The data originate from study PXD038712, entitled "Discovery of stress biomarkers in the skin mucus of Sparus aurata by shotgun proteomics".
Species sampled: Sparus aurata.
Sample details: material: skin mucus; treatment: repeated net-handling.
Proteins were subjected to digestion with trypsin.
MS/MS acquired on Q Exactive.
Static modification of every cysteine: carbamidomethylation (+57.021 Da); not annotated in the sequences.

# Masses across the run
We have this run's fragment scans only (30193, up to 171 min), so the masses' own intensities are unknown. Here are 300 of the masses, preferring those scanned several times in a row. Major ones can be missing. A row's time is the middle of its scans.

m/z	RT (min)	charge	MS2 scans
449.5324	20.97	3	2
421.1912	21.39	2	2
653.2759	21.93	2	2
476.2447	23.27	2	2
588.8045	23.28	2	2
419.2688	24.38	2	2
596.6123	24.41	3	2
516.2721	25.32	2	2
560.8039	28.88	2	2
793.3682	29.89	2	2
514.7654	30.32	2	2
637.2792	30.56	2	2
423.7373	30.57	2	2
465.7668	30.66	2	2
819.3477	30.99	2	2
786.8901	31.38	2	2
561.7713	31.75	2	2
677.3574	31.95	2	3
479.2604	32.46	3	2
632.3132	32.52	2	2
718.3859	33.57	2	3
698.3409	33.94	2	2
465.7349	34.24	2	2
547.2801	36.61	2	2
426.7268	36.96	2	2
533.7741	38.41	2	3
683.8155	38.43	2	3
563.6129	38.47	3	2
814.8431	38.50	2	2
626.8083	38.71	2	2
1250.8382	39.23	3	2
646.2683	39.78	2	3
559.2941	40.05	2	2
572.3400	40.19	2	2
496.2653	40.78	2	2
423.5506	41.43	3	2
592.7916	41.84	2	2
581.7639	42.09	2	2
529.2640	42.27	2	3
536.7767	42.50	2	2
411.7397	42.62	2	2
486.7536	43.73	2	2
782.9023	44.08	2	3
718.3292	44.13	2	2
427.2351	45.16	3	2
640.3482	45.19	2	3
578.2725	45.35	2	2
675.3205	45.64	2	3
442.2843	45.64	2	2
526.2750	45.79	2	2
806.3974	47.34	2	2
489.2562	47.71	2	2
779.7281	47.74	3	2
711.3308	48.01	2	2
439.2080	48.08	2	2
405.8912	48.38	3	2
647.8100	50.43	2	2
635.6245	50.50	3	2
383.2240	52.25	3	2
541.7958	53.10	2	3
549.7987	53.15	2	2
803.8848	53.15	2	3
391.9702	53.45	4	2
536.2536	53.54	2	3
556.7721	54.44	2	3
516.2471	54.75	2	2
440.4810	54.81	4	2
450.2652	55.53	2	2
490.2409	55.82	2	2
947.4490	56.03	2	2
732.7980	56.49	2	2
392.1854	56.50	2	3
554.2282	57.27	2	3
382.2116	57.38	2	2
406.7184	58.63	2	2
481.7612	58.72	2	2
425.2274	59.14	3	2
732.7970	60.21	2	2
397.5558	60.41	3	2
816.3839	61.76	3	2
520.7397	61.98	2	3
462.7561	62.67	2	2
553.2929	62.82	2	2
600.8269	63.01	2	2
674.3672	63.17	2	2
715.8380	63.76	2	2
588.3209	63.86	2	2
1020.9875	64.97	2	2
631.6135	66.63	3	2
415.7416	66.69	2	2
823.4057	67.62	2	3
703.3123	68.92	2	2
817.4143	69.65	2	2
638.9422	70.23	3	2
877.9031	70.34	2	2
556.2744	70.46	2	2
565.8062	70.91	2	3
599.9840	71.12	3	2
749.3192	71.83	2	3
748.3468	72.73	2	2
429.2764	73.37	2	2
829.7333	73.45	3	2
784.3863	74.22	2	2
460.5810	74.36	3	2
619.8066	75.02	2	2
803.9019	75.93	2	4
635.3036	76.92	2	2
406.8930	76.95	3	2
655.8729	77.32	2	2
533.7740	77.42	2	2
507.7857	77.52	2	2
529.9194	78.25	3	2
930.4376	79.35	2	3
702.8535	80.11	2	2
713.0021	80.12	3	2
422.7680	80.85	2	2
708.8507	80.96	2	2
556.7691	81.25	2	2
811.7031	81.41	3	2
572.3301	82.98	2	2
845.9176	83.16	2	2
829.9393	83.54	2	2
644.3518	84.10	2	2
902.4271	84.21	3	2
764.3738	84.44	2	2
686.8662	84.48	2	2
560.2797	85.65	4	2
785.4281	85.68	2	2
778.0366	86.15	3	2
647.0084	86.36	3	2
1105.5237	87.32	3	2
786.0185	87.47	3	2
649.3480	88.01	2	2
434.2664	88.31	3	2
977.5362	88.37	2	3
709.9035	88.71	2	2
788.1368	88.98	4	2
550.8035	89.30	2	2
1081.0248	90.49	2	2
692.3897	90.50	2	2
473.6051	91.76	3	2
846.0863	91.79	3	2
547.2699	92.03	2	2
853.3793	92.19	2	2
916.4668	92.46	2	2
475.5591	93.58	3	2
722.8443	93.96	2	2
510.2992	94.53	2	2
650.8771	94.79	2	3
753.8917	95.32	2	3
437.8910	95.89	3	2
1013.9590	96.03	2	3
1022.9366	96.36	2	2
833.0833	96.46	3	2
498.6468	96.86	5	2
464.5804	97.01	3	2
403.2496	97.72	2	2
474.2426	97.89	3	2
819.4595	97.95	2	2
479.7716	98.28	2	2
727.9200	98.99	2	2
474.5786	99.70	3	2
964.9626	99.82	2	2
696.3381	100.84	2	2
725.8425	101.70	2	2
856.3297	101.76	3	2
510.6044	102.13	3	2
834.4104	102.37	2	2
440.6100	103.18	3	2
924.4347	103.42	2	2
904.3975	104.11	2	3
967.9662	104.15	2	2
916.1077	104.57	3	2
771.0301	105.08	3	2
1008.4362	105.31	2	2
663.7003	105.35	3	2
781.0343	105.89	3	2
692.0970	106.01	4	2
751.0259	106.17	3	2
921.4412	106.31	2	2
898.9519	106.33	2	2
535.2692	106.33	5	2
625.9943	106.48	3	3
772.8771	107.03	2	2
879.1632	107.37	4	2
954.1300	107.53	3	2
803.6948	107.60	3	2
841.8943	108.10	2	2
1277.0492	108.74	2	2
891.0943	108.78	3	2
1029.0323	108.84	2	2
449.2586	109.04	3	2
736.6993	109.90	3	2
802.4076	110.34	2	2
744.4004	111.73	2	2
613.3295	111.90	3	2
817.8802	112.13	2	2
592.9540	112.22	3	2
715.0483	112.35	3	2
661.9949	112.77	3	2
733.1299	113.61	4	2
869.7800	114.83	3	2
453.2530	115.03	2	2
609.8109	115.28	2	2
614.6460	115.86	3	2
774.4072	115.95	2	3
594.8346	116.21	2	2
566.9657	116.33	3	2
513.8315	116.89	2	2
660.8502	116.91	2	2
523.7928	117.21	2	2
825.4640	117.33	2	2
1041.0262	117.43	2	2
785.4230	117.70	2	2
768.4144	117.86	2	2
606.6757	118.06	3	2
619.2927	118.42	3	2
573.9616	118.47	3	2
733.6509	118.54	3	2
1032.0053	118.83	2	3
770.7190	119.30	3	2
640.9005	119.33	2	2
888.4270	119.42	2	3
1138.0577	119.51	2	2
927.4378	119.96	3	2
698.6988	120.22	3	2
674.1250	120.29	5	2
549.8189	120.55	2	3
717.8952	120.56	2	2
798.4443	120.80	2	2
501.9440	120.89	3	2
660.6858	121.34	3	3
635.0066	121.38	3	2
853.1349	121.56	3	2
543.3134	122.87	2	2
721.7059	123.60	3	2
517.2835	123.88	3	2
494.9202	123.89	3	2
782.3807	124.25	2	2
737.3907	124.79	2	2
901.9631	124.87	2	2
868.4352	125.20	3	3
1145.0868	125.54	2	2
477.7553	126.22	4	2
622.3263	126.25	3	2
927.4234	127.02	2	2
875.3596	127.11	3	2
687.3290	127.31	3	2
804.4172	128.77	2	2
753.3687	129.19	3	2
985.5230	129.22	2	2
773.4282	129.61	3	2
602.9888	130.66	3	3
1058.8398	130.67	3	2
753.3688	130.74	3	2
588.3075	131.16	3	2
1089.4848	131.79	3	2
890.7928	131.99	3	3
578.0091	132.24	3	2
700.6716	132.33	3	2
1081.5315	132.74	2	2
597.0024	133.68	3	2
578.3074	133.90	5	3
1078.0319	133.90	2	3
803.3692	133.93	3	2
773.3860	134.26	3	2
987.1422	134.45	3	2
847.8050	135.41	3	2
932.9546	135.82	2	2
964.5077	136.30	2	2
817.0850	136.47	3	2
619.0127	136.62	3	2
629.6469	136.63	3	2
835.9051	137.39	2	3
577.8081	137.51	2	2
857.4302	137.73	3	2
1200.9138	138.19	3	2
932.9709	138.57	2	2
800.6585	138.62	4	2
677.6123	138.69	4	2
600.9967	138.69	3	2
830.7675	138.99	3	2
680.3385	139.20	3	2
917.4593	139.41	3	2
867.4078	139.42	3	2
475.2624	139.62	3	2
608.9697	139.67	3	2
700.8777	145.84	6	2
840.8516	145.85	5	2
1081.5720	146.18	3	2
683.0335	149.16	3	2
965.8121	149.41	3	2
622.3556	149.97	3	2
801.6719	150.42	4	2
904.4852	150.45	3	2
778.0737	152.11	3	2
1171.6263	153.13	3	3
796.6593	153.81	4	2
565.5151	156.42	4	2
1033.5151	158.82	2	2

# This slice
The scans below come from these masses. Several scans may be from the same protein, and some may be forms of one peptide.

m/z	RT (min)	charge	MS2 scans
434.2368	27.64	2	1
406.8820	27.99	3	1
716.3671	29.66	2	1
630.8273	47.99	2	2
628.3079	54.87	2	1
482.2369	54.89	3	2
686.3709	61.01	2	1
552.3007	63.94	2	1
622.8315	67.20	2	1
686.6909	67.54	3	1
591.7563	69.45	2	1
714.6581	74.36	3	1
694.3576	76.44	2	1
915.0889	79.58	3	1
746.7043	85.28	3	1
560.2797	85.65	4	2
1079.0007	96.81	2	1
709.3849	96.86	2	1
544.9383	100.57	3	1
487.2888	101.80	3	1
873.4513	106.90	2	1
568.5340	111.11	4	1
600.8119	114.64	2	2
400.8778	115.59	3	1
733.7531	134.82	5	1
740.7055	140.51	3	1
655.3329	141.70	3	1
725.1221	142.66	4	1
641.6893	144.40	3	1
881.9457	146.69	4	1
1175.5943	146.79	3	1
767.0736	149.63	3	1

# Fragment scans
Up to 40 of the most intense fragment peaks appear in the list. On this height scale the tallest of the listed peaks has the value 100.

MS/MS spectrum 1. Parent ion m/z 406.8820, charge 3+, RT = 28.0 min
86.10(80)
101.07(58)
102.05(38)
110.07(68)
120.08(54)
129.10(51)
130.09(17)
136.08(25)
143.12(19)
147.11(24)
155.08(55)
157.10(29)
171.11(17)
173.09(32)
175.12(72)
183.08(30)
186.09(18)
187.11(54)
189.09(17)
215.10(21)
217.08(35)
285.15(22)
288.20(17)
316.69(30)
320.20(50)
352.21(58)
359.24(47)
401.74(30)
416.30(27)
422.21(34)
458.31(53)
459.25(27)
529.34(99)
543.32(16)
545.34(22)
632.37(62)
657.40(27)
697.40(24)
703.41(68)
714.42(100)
ID: EATDVASEIKR
Confidence in the match: very strong
Matched peaks: 86.10: imm(L/I); 102.05: a1; 173.09: a2; 175.12: y1; 183.08: b2-18; 316.69: y5^2+; 352.21: y6^2+; 401.74: y7^2+; 416.30: y3; 459.25: y8^2+; 545.34: y4; 632.37: y5; 703.41: y6

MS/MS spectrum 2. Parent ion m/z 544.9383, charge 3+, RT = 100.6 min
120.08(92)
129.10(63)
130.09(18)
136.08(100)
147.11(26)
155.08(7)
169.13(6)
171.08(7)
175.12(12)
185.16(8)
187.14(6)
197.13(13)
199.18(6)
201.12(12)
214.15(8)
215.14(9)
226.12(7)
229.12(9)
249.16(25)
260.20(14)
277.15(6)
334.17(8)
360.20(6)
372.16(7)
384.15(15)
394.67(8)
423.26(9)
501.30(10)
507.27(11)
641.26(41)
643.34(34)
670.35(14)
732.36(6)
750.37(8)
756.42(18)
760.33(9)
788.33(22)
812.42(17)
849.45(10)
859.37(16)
ID: ESGDRNFAIGYYLK
Confidence in the match: strong
Matched peaks: 120.08: imm(F); 129.10: y1-18; 130.09: y1-17; 136.08: imm(Y); 147.11: y1; 249.16: int. YL-28; 260.20: y2; 277.15: int. YL; 334.17: int. IGY; 384.15: int. GYY; 394.67: b7-18^2+; 423.26: y3; 641.26: b6-18; 643.34: y5; 756.42: y6; 788.33: b7-18; 859.37: b8-18

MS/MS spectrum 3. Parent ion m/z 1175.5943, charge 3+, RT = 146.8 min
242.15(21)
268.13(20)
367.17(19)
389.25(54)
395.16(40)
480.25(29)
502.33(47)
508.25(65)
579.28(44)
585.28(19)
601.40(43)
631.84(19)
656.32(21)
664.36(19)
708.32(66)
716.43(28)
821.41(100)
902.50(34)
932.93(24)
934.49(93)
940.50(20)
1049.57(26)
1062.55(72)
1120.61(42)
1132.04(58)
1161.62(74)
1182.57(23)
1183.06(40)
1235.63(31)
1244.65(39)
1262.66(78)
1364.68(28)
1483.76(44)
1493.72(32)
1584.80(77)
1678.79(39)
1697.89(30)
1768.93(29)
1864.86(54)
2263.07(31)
ID: GAEHLAELLQVTPTSLGEGQEEDAFWDVLGGKK
Confidence in the match: very strong
Matched peaks: 242.15: int. LQ; 367.17: a4; 389.25: y4; 395.16: b4; 480.25: a5; 502.33: y5; 508.25: b5; 579.28: b6; 585.28: int. PTSLGE; 601.40: y6; 631.84: b12^2+; 708.32: b7; 716.43: y7; 821.41: b8; 902.50: y8; 932.93: y17^2+; 934.49: b9; 1049.57: y9; 1062.55: b10; 1120.61: y10; 1132.04: y21^2+; 1161.62: b11; 1182.57: y22^2+; 1183.06: y22^2+ 13C; 1235.63: y11; 1244.65: b12-18; 1262.66: b12; 1364.68: y12; 1493.72: y13; 1678.79: y15; 1864.86: y17; 2263.07: y21

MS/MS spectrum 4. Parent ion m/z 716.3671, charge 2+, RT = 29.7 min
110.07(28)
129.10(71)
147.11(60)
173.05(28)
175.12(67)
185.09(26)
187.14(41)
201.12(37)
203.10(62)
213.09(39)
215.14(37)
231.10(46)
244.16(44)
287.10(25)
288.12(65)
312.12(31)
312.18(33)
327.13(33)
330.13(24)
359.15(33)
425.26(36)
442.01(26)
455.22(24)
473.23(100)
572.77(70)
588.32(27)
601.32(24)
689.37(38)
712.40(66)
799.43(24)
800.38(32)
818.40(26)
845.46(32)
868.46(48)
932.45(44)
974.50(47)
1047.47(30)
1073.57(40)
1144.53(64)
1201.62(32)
ID: TEGAVELDDQVKK
Confidence in the match: very strong
Matched peaks: 129.10: y1-18; 147.11: y1; 203.10: a2; 213.09: b2-18; 231.10: b2; 288.12: b3; 359.15: b4; 601.32: y11^2+; 845.46: y7; 974.50: y8; 1073.57: y9; 1201.62: y11

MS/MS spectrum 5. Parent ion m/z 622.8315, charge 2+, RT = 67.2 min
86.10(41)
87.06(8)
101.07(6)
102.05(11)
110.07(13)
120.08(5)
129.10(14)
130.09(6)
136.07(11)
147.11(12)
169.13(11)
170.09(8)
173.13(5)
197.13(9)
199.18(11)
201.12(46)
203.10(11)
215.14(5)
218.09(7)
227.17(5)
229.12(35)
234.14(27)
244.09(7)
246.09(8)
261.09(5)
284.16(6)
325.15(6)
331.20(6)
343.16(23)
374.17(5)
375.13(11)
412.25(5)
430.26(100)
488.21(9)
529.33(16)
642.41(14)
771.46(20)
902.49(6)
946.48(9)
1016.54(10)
ID: VENMELVPVSK
Confidence in the match: very strong
Matched peaks: 86.10: imm(L/I); 87.06: imm(N); 102.05: imm(E); 129.10: y1-18; 130.09: y1-17; 147.11: y1; 169.13: int. VP-28; 197.13: int. VP; 201.12: a2; 218.09: int. NM-28; 229.12: b2; 234.14: y2; 244.09: int. EN; 246.09: int. NM; 261.09: int. ME; 284.16: int. PVS; 325.15: b3-18; 343.16: b3; 374.17: int. MEL; 375.13: int. ENM; 412.25: y4-18; 430.26: y4; 488.21: int. NMEL; 529.33: y5; 642.41: y6; 771.46: y7; 902.49: y8; 1016.54: y9

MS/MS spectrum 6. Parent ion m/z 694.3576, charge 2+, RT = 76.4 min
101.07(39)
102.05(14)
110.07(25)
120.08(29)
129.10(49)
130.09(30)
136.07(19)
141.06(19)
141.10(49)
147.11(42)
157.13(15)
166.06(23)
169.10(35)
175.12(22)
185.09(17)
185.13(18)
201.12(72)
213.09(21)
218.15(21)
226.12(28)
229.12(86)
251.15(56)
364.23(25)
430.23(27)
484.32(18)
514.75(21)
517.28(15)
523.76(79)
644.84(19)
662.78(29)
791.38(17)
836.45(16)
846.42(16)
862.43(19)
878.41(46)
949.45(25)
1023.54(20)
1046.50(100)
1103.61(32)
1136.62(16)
ID: DLLPASSGEEITR
Confidence in the match: very strong
Matched peaks: 102.05: imm(E); 175.12: y1; 201.12: a2; 229.12: b2; 514.75: y10-18^2+; 523.76: y10^2+; 791.38: y7; 878.41: y8; 949.45: y9; 1046.50: y10

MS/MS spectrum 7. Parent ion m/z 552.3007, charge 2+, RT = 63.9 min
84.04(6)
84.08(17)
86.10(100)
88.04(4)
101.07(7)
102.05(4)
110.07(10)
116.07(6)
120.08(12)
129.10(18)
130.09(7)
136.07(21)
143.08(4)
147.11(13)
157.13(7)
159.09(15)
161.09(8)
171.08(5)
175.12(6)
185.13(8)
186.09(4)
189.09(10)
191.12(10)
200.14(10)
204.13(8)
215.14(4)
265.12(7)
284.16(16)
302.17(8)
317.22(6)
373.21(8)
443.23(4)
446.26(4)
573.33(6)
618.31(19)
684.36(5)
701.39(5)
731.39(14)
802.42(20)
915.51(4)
ID: STIAIGDELGK
Confidence in the match: very strong
Matched peaks: 84.04: imm(E-18); 84.08: imm(K-17); 86.10: imm(L/I); 88.04: imm(D); 102.05: imm(E); 129.10: y1-18; 130.09: y1-17; 147.11: y1; 157.13: int. IA-28; 161.09: a2; 171.08: b2-18; 185.13: int. IA; 189.09: b2; 204.13: y2; 215.14: int. TI; 284.16: b3-18; 302.17: b3; 317.22: y3; 373.21: b4; 446.26: y4; 618.31: y6; 731.39: y7; 802.42: y8; 915.51: y9

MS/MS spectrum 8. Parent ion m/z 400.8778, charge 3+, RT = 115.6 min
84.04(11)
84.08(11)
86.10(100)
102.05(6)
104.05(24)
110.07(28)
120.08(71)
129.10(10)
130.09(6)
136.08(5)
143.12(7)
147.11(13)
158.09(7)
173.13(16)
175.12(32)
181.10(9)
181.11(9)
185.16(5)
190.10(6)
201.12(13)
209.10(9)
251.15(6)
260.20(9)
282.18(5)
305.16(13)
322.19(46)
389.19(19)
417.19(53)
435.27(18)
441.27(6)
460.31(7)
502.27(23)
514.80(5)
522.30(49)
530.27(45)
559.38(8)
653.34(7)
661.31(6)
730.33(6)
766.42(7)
ID: EPAHLMSLFR
Confidence in the match: very strong
Matched peaks: 84.04: imm(E-18); 86.10: imm(L/I); 102.05: a1; 104.05: imm(M); 110.07: imm(H); 120.08: imm(F); 158.09: y1-17; 173.13: int. SL-28; 175.12: y1; 181.11: int. AH-28; 201.12: int. SL; 209.10: int. AH; 251.15: int. HL; 305.16: y2-17; 322.19: y2; 417.19: b4-18; 435.27: y3; 522.30: y4; 530.27: b5-18; 653.34: y5; 661.31: b6-18; 766.42: y6

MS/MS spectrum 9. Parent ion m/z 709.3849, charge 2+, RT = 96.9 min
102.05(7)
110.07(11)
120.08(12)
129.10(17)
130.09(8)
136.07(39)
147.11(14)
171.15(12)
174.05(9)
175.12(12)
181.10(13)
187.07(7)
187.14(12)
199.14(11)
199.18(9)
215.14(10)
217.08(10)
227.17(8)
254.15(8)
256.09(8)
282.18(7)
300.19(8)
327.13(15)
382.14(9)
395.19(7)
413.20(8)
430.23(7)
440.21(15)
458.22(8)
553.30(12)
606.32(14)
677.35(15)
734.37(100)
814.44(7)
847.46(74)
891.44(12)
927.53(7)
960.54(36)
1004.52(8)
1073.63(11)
ID: ADGTLLLGASSLSGR
Confidence in the match: very strong
Matched peaks: 175.12: y1; 187.07: b2; 187.14: int. TL-28; 199.18: int. LL-28; 215.14: int. TL; 227.17: int. LL; 327.13: b4-18; 430.23: a5; 440.21: b5-18; 458.22: b5; 553.30: b6-18; 606.32: y6; 677.35: y7; 734.37: y8; 847.46: y9; 960.54: y10; 1073.63: y11

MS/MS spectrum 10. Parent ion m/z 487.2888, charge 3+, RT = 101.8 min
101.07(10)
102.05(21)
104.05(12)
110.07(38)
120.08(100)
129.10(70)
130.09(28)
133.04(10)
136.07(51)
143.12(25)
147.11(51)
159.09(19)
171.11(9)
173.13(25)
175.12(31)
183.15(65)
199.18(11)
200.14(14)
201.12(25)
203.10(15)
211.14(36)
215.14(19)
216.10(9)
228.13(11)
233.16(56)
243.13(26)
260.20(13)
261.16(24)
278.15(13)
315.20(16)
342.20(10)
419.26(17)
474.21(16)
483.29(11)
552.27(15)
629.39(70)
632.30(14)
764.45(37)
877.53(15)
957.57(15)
ID: LFLETNLPLSGKK
Confidence in the match: strong
Matched peaks: 102.05: imm(E); 120.08: imm(F); 129.10: y1-18; 130.09: y1-17; 147.11: y1; 233.16: a2; 261.16: b2; 315.20: y6^2+; 419.26: y4; 483.29: int. PLSGK; 629.39: y6; 957.57: y9

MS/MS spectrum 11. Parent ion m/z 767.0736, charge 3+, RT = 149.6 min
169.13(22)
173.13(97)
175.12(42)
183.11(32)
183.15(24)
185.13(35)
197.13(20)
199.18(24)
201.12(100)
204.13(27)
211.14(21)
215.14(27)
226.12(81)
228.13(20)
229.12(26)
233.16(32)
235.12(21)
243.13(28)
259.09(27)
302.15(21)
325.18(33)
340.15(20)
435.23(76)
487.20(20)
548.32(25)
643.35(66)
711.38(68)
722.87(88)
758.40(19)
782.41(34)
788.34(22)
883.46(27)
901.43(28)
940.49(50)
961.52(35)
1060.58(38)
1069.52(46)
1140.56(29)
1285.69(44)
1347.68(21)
ID: EVEEIGMLLPQVEESVLSIGK
Confidence in the match: strong
Matched peaks: 201.12: a2; 204.13: y2; 229.12: b2; 302.15: int. IGM; 325.18: int. PQV; 340.15: b3-18; 487.20: b4; 643.35: y12^2+; 788.34: b7; 901.43: b8; 961.52: y9; 1060.58: y10; 1285.69: y12

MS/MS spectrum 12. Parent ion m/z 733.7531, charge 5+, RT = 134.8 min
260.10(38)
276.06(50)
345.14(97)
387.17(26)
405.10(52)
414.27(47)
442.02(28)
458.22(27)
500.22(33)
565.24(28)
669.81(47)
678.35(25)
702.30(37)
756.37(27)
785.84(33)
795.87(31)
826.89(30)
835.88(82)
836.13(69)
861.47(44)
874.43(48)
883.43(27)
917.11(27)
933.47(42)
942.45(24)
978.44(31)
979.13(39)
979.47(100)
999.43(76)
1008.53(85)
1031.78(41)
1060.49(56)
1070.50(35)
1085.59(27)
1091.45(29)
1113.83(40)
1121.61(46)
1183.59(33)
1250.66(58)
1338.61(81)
ID: LLVCDEGEEPERMLEVLGEKPELPEAHSDDTK
Confidence in the match: strong
Matched peaks: 387.17: y7^2+; 405.10: int. CDE; 500.22: y9^2+; 565.24: y5; 669.81: y12^2+; 702.30: y6; 756.37: int. PERMLE; 826.89: y15^2+; 883.43: y16^2+; 917.11: y24^3+; 979.13: y26^3+; 979.47: y26^3+ 13C; 999.43: y9; 1060.49: y28^3+; 1113.83: y29^3+; 1338.61: y12

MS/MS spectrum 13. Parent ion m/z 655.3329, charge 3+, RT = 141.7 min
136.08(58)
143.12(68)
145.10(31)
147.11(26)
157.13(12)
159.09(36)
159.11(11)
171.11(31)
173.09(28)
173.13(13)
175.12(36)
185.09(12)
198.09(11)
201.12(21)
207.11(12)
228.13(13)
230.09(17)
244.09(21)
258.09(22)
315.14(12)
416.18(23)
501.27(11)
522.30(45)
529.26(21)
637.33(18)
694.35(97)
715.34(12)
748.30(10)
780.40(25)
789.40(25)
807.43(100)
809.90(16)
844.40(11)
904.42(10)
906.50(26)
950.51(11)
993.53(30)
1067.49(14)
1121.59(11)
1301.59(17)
ID: TAQDIWQQSVIGDYLAR
Confidence in the match: very strong
Matched peaks: 136.08: imm(Y); 143.12: int. IG-28; 145.10: a2; 159.09: imm(W); 171.11: int. IG; 173.09: b2; 175.12: y1; 244.09: int. QD; 315.14: int. WQ; 416.18: b4; 501.27: a5; 522.30: y4; 529.26: b5; 637.33: y5; 694.35: y6; 715.34: b6; 807.43: y7; 906.50: y8; 993.53: y9; 1121.59: y10

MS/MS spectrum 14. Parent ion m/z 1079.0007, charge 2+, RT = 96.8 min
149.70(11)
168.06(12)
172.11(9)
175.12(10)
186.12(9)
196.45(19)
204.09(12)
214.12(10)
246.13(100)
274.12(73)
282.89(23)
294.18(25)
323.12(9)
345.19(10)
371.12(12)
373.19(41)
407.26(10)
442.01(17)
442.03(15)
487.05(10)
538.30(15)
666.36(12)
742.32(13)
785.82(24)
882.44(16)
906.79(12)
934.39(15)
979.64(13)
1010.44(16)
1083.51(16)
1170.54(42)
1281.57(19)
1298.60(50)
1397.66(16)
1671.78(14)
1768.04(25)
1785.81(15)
ID: CLVNGDTVQSSNTDQMIFK
Confidence in the match: very strong
Matched peaks: 186.12: int. VN-28; 214.12: int. VN; 246.13: a2; 274.12: b2; 294.18: y2; 345.19: a3; 373.19: b3; 407.26: y3; 538.30: y4; 666.36: y5; 742.32: b7-18; 882.44: y7; 1083.51: y9; 1170.54: y10; 1281.57: y11-17; 1298.60: y11; 1397.66: y12

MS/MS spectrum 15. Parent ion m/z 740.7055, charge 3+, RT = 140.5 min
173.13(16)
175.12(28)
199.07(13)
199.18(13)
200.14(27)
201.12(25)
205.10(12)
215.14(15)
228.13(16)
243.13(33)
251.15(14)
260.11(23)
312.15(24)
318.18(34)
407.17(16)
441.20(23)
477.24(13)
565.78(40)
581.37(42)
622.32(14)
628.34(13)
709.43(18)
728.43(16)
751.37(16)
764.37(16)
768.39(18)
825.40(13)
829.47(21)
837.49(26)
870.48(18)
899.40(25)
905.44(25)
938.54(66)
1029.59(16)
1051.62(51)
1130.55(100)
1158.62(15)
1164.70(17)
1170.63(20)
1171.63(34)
ID: LHTFGPMDYESLQQELALK
Confidence in the match: strong
Matched peaks: 251.15: b2; 441.20: b8-18^2+; 829.47: y7; 899.40: b8; 1029.59: y9

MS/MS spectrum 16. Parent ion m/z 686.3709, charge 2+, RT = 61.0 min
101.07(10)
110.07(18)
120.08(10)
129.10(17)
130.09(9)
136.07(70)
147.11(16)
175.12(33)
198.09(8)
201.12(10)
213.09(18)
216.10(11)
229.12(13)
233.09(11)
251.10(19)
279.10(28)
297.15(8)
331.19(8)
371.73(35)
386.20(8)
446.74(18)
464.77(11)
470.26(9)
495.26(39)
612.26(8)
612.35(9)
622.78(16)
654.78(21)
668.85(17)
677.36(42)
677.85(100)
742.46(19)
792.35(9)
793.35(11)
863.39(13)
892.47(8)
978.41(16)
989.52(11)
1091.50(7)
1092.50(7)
ID: QSVEADIANLRR
Confidence in the match: strong
Matched peaks: 101.07: a1; 175.12: y1; 198.09: b2-18; 216.10: b2; 297.15: b3-18; 371.73: y6^2+; 464.77: y8^2+; 612.26: b6-18; 612.35: y5-17; 677.36: p-18^2+; 677.85: p-17^2+; 742.46: y6
Likely co-fragmented peptide: YDLDACDIQEK, charge 2, m/z 685.30; its peaks: 147.11: y1; 279.10: b2; 792.35: y6; 863.39: y7; 978.41: y8; 1091.50: y9

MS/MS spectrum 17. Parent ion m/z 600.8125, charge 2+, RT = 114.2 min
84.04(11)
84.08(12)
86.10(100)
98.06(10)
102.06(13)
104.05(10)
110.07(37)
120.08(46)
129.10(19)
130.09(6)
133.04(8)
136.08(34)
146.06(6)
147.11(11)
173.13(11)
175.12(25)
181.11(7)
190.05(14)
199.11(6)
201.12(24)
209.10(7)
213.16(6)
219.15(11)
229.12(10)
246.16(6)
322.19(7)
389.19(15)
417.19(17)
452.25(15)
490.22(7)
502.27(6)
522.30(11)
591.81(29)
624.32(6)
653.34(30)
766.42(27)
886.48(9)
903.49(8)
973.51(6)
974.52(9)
The same neutral mass as scan 8, in a different charge state. The peaks in common include that scan's y1, y2, y4, y5 and y6.
ID: EPAHLMSLFR
Confidence in the match: very strong
Matched peaks: 84.04: imm(E-18); 86.10: imm(L/I); 102.06: a1; 104.05: imm(M); 110.07: imm(H); 120.08: imm(F); 173.13: int. SL-28; 175.12: y1; 181.11: int. AH-28; 199.11: a2; 201.12: int. SL; 209.10: int. AH; 322.19: y2; 417.19: b4-18; 452.25: y7^2+; 522.30: y4; 591.81: p-18^2+; 653.34: y5; 766.42: y6; 903.49: y7; 974.52: y8

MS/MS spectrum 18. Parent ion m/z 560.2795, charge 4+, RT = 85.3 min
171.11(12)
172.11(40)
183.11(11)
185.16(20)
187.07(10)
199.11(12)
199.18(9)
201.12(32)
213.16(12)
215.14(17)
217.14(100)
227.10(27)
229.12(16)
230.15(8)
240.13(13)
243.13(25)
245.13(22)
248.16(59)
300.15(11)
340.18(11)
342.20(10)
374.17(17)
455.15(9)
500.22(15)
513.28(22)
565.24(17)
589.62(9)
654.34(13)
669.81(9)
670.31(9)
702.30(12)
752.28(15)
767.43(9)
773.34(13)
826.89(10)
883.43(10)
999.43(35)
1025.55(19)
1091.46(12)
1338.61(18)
Against scan 12, this peptide measures about 1426.64 Da lighter. Recurring here: scan 12's y5, y6, y9, y9^2+, y12, y12^2+, y15^2+ and y16^2+.
ID: MLEVLGEKPELPEAHSDDTK
Confidence in the match: very strong
Matched peaks: 171.11: int. LG; 185.16: int. VL-28; 187.07: int. GE; 199.11: int. PE-28; 201.12: int. EV-28; 213.16: int. VL; 215.14: int. LE-28; 217.14: a2; 227.10: int. PE; 229.12: int. EV; 230.15: y2-18; 243.13: int. LE; 245.13: b2; 248.16: y2; 300.15: int. LGE; 340.18: int. PEL; 342.20: int. LEV; 374.17: b3; 455.15: int. HSDD; 500.22: y9^2+; 565.24: y5; 669.81: y12^2+; 670.31: y12^2+ 13C; 702.30: y6; 773.34: y7; 826.89: y15^2+; 883.43: y16^2+; 999.43: y9; 1338.61: y12

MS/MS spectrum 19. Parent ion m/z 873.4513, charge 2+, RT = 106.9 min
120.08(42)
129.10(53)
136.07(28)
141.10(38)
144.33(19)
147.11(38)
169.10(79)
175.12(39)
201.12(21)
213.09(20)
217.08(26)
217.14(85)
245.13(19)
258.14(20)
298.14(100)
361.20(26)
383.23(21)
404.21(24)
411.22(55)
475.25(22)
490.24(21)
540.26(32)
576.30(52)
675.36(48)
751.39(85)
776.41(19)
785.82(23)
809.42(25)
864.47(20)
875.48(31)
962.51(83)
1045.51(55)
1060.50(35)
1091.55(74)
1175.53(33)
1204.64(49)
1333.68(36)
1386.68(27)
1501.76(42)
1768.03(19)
ID: MIPAELESSIVTAQEK
Confidence in the match: very strong
Matched peaks: 129.10: y1-18; 141.10: int. PA-28; 147.11: y1; 169.10: int. PA; 201.12: int. SI; 217.08: int. ES; 217.14: a2; 245.13: b2; 258.14: y2-18; 298.14: int. PAE; 404.21: y3; 411.22: int. IPAE; 475.25: y4; 540.26: int. PAELE; 576.30: y5; 675.36: y6; 751.39: y14^2+; 875.48: y8; 962.51: y9; 1091.55: y10; 1204.64: y11; 1333.68: y12; 1501.76: y14

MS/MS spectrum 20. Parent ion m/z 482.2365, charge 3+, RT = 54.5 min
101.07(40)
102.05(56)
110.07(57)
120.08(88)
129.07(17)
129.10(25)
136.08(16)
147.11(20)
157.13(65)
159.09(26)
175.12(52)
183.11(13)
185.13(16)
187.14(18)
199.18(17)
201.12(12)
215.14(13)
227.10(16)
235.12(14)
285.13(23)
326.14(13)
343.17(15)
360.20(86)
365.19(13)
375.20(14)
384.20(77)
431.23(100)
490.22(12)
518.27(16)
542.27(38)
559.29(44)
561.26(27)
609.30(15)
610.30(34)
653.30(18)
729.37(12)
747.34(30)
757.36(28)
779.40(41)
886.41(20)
ID: VFHPEFEQAGQR
Confidence in the match: very strong
Matched peaks: 101.07: imm(Q); 102.05: imm(E); 110.07: imm(H); 120.08: imm(F); 129.07: int. AG; 175.12: y1; 227.10: int. PE; 235.12: int. HP; 285.13: int. FH; 343.17: y3-17; 360.20: y3; 384.20: b3; 431.23: y4; 542.27: y5-17; 559.29: y5; 610.30: b5; 729.37: a6; 757.36: b6; 886.41: b7

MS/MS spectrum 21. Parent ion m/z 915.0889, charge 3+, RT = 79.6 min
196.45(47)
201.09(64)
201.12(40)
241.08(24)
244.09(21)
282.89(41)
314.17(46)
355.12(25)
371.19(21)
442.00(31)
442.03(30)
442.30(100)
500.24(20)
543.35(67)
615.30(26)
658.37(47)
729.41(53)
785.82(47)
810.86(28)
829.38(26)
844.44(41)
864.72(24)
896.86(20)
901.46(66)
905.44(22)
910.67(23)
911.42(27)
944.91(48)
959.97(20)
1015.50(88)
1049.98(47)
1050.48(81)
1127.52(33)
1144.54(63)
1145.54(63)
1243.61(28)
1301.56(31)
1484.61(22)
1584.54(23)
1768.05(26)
ID: LAELDANGETNGDAEVENGDADTPVVK
Confidence in the match: strong
Matched peaks: 244.09: int. GDA; 314.17: b3; 442.30: y4; 543.35: y5; 658.37: y6; 729.41: y7; 844.44: y8; 901.46: y9; 1015.50: y10; 1127.52: y11-17; 1144.54: y11; 1145.54: y11 13C; 1243.61: y12

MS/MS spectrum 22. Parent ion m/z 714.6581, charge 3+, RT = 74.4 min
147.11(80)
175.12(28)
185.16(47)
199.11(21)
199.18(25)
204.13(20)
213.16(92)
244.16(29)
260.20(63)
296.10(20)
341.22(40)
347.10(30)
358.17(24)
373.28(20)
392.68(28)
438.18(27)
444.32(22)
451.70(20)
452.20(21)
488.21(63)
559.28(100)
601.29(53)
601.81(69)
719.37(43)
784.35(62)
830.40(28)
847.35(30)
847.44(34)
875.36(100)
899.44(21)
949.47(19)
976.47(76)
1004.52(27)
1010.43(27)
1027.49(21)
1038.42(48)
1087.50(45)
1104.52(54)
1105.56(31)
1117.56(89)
ID: TRDDLNCYQEQCDAILK
Confidence in the match: very strong
Matched peaks: 147.11: y1; 260.20: y2; 347.10: int. CDA; 358.17: b6^2+; 373.28: y3; 438.18: b7^2+; 444.32: y4; 488.21: b4; 601.29: b5; 719.37: y6; 830.40: y7-17; 847.44: y7; 875.36: b7; 976.47: y8; 1010.43: a8; 1038.42: b8; 1087.50: y9-17; 1104.52: y9

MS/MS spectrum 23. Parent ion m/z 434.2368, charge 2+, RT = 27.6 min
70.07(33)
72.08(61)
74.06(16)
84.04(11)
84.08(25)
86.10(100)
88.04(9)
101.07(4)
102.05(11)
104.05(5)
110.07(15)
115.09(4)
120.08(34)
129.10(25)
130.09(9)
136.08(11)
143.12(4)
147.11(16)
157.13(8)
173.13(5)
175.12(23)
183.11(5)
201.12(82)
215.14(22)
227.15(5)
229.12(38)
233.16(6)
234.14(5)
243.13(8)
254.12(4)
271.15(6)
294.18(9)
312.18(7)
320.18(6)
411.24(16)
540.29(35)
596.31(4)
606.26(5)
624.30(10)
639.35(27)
ID: DLVEVHR
Confidence in the match: very strong
Matched peaks: 72.08: imm(V); 84.04: imm(E-18); 86.10: imm(L/I); 88.04: a1; 102.05: imm(E); 110.07: imm(H); 175.12: y1; 201.12: a2; 229.12: b2; 312.18: y2; 320.18: y5^2+; 411.24: y3; 540.29: y4; 639.35: y5

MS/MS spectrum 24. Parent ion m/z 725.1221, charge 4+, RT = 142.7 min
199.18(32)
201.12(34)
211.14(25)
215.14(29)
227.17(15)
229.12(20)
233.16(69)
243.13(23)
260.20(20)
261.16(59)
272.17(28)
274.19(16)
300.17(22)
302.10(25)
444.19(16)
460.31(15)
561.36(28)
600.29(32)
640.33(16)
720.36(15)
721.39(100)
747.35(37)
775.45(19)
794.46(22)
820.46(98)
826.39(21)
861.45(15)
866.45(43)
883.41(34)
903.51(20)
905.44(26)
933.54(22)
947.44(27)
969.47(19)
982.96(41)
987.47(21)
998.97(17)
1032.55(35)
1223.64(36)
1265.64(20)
ID: LFLDEDDKPHNPMVNAGAIVCTSLIK
Confidence in the match: strong
Matched peaks: 199.18: int. LI-28; 201.12: int. SL; 227.17: int. LI; 229.12: int. LD; 233.16: a2; 260.20: y2; 261.16: b2; 272.17: y5-18^2+; 460.31: y4; 561.36: y5; 721.39: y6; 820.46: y7; 826.39: b14^2+; 883.41: b15^2+; 933.54: y8; 947.44: b17^2+; 982.96: b18^2+

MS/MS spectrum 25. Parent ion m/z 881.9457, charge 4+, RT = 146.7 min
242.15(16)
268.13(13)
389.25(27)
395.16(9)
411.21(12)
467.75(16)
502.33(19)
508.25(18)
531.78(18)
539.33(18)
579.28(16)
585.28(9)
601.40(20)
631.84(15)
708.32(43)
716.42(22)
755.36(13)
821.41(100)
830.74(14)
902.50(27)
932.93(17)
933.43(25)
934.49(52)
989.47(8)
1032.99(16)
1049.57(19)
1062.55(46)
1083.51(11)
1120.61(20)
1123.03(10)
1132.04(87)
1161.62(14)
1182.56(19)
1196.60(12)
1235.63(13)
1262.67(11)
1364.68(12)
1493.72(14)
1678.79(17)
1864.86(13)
Same neutral mass as scan 3, in a different charge state and at about the same time. The peaks in common include that scan's y11, y12, y13, y15, y17, y17^2+, y21^2+ and y22^2+.
ID: GAEHLAELLQVTPTSLGEGQEEDAFWDVLGGKK
Confidence in the match: very strong
Matched peaks: 242.15: int. LQ; 389.25: y4; 395.16: b4; 411.21: b8^2+; 467.75: b9^2+; 502.33: y5; 508.25: b5; 531.78: b10^2+; 579.28: b6; 585.28: int. PTSLGE; 601.40: y6; 631.84: b12^2+; 708.32: b7; 716.42: y7; 821.41: b8; 902.50: y8; 932.93: y17^2+; 933.43: y17^2+ 13C; 934.49: b9; 989.47: y18^2+; 1032.99: y19^2+; 1049.57: y9; 1062.55: b10; 1083.51: y20^2+; 1120.61: y10; 1123.03: y21-18^2+; 1132.04: y21^2+; 1161.62: b11; 1182.56: y22^2+; 1235.63: y11; 1262.67: b12; 1364.68: y12; 1493.72: y13; 1678.79: y15; 1864.86: y17

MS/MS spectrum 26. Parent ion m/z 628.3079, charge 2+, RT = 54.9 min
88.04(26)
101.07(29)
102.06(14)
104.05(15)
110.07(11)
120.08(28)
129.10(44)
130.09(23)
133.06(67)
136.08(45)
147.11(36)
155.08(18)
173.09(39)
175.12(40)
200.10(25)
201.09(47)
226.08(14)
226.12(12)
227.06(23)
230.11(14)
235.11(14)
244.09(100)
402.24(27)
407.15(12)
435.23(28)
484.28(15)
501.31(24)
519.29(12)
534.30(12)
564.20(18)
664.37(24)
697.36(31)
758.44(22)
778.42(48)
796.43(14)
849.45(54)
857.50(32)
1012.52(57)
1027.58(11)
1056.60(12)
ID: DQYANYVVQR
Confidence in the match: very strong
Matched peaks: 88.04: a1; 101.07: imm(Q); 136.08: imm(Y); 175.12: y1; 226.08: b2-18; 227.06: b2-17; 235.11: int. YA; 244.09: b2; 402.24: y3; 407.15: b3; 484.28: y4-17; 501.31: y4; 664.37: y5; 778.42: y6; 849.45: y7; 1012.52: y8

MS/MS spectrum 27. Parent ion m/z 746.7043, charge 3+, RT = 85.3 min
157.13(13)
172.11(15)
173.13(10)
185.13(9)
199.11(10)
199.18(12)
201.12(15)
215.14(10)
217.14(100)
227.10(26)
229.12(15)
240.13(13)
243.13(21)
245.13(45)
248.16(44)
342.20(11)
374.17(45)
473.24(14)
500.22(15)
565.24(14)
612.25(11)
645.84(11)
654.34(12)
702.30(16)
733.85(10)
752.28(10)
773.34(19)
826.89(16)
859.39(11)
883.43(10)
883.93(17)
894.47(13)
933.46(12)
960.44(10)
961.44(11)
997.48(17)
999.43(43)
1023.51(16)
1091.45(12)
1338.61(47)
Same neutral mass as scan 18, at another charge and at about the same time. Shared peaks include that scan's y5, y6, y7, y9, y9^2+, y12, y15^2+ and y16^2+.
ID: MLEVLGEKPELPEAHSDDTK
Confidence in the match: very strong
Matched peaks: 199.11: int. PE-28; 201.12: int. EV-28; 215.14: int. LE-28; 217.14: a2; 227.10: int. PE; 229.12: int. EV; 243.13: int. LE; 245.13: b2; 248.16: y2; 342.20: int. LEV; 374.17: b3; 473.24: b4; 500.22: y9^2+; 565.24: y5; 702.30: y6; 733.85: y13^2+; 773.34: y7; 826.89: y15^2+; 883.43: y16^2+; 883.93: y16^2+ 13C; 997.48: y18^2+; 999.43: y9; 1338.61: y12

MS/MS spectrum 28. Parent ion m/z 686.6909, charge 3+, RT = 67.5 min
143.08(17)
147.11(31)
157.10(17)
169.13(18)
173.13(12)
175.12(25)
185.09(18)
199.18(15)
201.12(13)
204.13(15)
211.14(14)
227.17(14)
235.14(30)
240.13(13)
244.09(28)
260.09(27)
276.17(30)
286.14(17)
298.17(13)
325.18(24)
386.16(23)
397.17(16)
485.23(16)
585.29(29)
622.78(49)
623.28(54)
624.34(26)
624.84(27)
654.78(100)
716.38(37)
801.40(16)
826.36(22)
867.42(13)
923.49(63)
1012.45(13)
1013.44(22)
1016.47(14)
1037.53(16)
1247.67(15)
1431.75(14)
ID: AAQDVAAPSPLNPAAHTGLEK
Confidence in the match: strong
Matched peaks: 143.08: b2; 147.11: y1; 240.13: int. AAP; 286.14: int. DVA; 298.17: int. SPL; 325.18: int. PLN; 386.16: b4; 485.23: b5; 624.34: y12^2+; 624.84: y12^2+ 13C; 716.38: y14^2+; 923.49: y9; 1037.53: y10; 1247.67: y12; 1431.75: y14

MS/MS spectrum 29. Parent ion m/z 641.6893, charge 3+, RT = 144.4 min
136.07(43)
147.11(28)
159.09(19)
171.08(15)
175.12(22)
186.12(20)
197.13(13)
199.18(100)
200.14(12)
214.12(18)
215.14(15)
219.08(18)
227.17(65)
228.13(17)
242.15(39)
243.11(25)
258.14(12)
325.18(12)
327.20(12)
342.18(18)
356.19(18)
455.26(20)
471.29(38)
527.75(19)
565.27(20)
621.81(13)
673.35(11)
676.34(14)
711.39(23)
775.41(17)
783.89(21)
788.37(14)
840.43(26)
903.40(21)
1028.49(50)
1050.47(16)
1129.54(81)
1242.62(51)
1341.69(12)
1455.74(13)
ID: ILLQNVITGMEFNFRK
Confidence in the match: very strong
Matched peaks: 147.11: y1; 186.12: int. NV-28; 197.13: int. IT-18; 199.18: a2; 214.12: int. NV; 215.14: int. IT; 227.17: b2; 242.15: int. LQ; 243.11: int. QN; 327.20: int. NVI; 342.18: int. QNV; 356.19: int. LQN; 455.26: int. LQNV; 565.27: y9^2+; 621.81: y10^2+; 711.39: y5; 783.89: y13-17^2+; 840.43: y6; 1028.49: y8; 1129.54: y9; 1242.62: y10; 1341.69: y11; 1455.74: y12

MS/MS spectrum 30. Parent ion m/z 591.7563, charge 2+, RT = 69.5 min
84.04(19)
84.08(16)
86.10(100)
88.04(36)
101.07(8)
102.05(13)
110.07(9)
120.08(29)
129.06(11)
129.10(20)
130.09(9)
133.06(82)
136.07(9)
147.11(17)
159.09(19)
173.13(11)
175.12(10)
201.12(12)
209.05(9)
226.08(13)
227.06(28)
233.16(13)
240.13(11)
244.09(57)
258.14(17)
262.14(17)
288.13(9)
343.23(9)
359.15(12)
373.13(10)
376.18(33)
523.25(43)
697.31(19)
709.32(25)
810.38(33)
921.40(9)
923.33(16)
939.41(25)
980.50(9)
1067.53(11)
ID: DQETWFNDK
Confidence in the match: very strong
Matched peaks: 84.04: imm(E-18); 84.08: imm(K-17); 88.04: a1; 101.07: imm(Q); 102.05: imm(E); 120.08: imm(F); 129.10: y1-18; 130.09: y1-17; 147.11: y1; 159.09: imm(W); 226.08: b2-18; 227.06: b2-17; 244.09: b2; 262.14: y2; 288.13: int. TW; 359.15: y3-17; 373.13: b3; 376.18: y3; 523.25: y4; 709.32: y5; 810.38: y6; 921.40: y7-18; 939.41: y7

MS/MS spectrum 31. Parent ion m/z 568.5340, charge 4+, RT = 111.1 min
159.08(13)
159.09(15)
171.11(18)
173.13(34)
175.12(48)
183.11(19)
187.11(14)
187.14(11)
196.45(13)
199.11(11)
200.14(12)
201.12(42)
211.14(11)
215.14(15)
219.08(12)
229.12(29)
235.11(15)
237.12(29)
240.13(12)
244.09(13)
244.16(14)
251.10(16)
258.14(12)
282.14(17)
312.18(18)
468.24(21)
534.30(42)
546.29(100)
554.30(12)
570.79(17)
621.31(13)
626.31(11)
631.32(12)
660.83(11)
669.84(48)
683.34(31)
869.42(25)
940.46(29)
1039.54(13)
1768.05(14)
ID: IDVGTLSCSPTTVAWHPHHR
Confidence in the match: very strong
Matched peaks: 159.08: int. GT; 159.09: imm(W); 171.11: int. VA; 175.12: y1; 187.14: int. TL-28; 199.11: int. PT; 201.12: a2; 215.14: int. TL; 229.12: b2; 240.13: int. VGT-18; 258.14: int. VGT; 312.18: y2; 468.24: b5-18; 546.29: y4; 570.79: y9^2+; 621.31: y10^2+; 660.83: y11-18^2+; 669.84: y11^2+; 683.34: y5; 869.42: y6; 940.46: y7; 1039.54: y8

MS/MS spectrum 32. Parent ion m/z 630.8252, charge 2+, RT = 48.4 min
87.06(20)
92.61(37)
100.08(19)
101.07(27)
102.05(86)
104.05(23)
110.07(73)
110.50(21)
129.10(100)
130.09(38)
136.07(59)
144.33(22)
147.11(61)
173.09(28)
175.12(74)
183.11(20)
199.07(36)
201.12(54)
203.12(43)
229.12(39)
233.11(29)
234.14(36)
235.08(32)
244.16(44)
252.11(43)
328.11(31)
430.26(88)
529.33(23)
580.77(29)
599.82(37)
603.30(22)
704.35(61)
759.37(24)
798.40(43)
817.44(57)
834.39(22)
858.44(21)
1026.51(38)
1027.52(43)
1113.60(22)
Relative to scan 5, the neutral mass is about 15.99 Da heavier. Shared peaks include scan 5's b2, y1, y2, y4 and y5.
ID: VENM(ox)ELVPVSK
Confidence in the match: strong
Matched peaks: 87.06: imm(N); 102.05: imm(E); 104.05: imm(M); 129.10: y1-18; 130.09: y1-17; 147.11: y1; 201.12: a2; 229.12: b2; 234.14: y2; 430.26: y4; 529.33: y5

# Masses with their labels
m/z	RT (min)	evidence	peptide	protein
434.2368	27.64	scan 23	DLVEVHR	Sulfotransferase (A0A671YQA9)
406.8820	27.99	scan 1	EATDVASEIKR	NOP56
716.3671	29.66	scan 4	TEGAVELDDQVKK	glsb
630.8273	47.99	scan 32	VENM(ox)ELVPVSK	GSN
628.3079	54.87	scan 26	DQYANYVVQR	pum2
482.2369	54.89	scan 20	VFHPEFEQAGQR	GSN
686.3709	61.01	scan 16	QSVEADIANLRR	krt94 (or a close relative)
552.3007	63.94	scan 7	STIAIGDELGK	wdr77
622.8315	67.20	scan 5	VENMELVPVSK	GSN
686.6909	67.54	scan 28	AAQDVAAPSPLNPAAHTGLEK	CSNK1D
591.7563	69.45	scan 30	DQETWFNDK	krt94 (or a close relative)
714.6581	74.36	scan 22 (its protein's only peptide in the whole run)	TRDDLNCYQEQCDAILK	COG3 (rests on one peptide)
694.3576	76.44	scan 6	DLLPASSGEEITR	gad3
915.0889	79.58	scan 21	LAELDANGETNGDAEVENGDADTPVVK	NOP56
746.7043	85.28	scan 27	MLEVLGEKPELPEAHSDDTK	GSN
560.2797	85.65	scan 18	MLEVLGEKPELPEAHSDDTK	GSN
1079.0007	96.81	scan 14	CLVNGDTVQSSNTDQMIFK	FAHD2A
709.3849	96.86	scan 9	ADGTLLLGASSLSGR	wdr77
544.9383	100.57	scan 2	ESGDRNFAIGYYLK	glsb
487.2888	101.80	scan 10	LFLETNLPLSGKK	NOP56
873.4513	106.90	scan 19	MIPAELESSIVTAQEK	gad3
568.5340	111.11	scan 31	IDVGTLSCSPTTVAWHPHHR	wdr77
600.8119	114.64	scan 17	EPAHLMSLFR	GSN
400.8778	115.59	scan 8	EPAHLMSLFR	GSN
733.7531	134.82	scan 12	LLVCDEGEEPERMLEVLGEKPELPEAHSDDTK	GSN
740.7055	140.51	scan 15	LHTFGPMDYESLQQELALK	glsb
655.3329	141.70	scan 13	TAQDIWQQSVIGDYLAR	ubtf
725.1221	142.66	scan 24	LFLDEDDKPHNPMVNAGAIVCTSLIK	glsb
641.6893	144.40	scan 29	ILLQNVITGMEFNFRK	Metalloendopeptidase (A0A671UL10)
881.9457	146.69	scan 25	GAEHLAELLQVTPTSLGEGQEEDAFWDVLGGKK	GSN
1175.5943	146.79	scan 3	GAEHLAELLQVTPTSLGEGQEEDAFWDVLGGKK	GSN
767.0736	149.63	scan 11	EVEEIGMLLPQVEESVLSIGK	NOP56

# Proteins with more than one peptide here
- Scans 1, 10, 11 and 21: 4 peptides of Nucleolar protein 56 (NOP56, A0A671U1L6). These scans cover residues 21-41, 78-90, 428-438 and 454-480 of its 548 residues.
- Scans 2, 4, 15 and 24: 4 peptides of glutaminase (glsb, A0A671V2R4). These scans cover residues 78-90, 293-318, 355-368 and 523-541 of its 570 residues.
- Scans 3, 5, 8, 12, 17, 18, 20, 25, 27 and 32: 6 peptides of Gelsolin (GSN, A0A671U3D8). These scans cover residues 55-66, 74-84, 259-290, 536-545 and 622-654 of its 784 residues.
- Scans 6 and 19: 2 peptides of Glutamate decarboxylase 3 (gad3, A0A671VKH2). These scans cover residues 44-56 and 261-276 of its 536 residues.
- Scans 7, 9 and 31: 3 peptides of Methylosome protein WDR77 (wdr77, A0A671TSP8). These scans cover residues 36-50 and 205-235 of its 329 residues.
- Scans 16 and 30: 2 peptides of Keratin 15 (krt94, A0A671TYG4). These scans cover residues 183-194 and 272-280 of its 416 residues.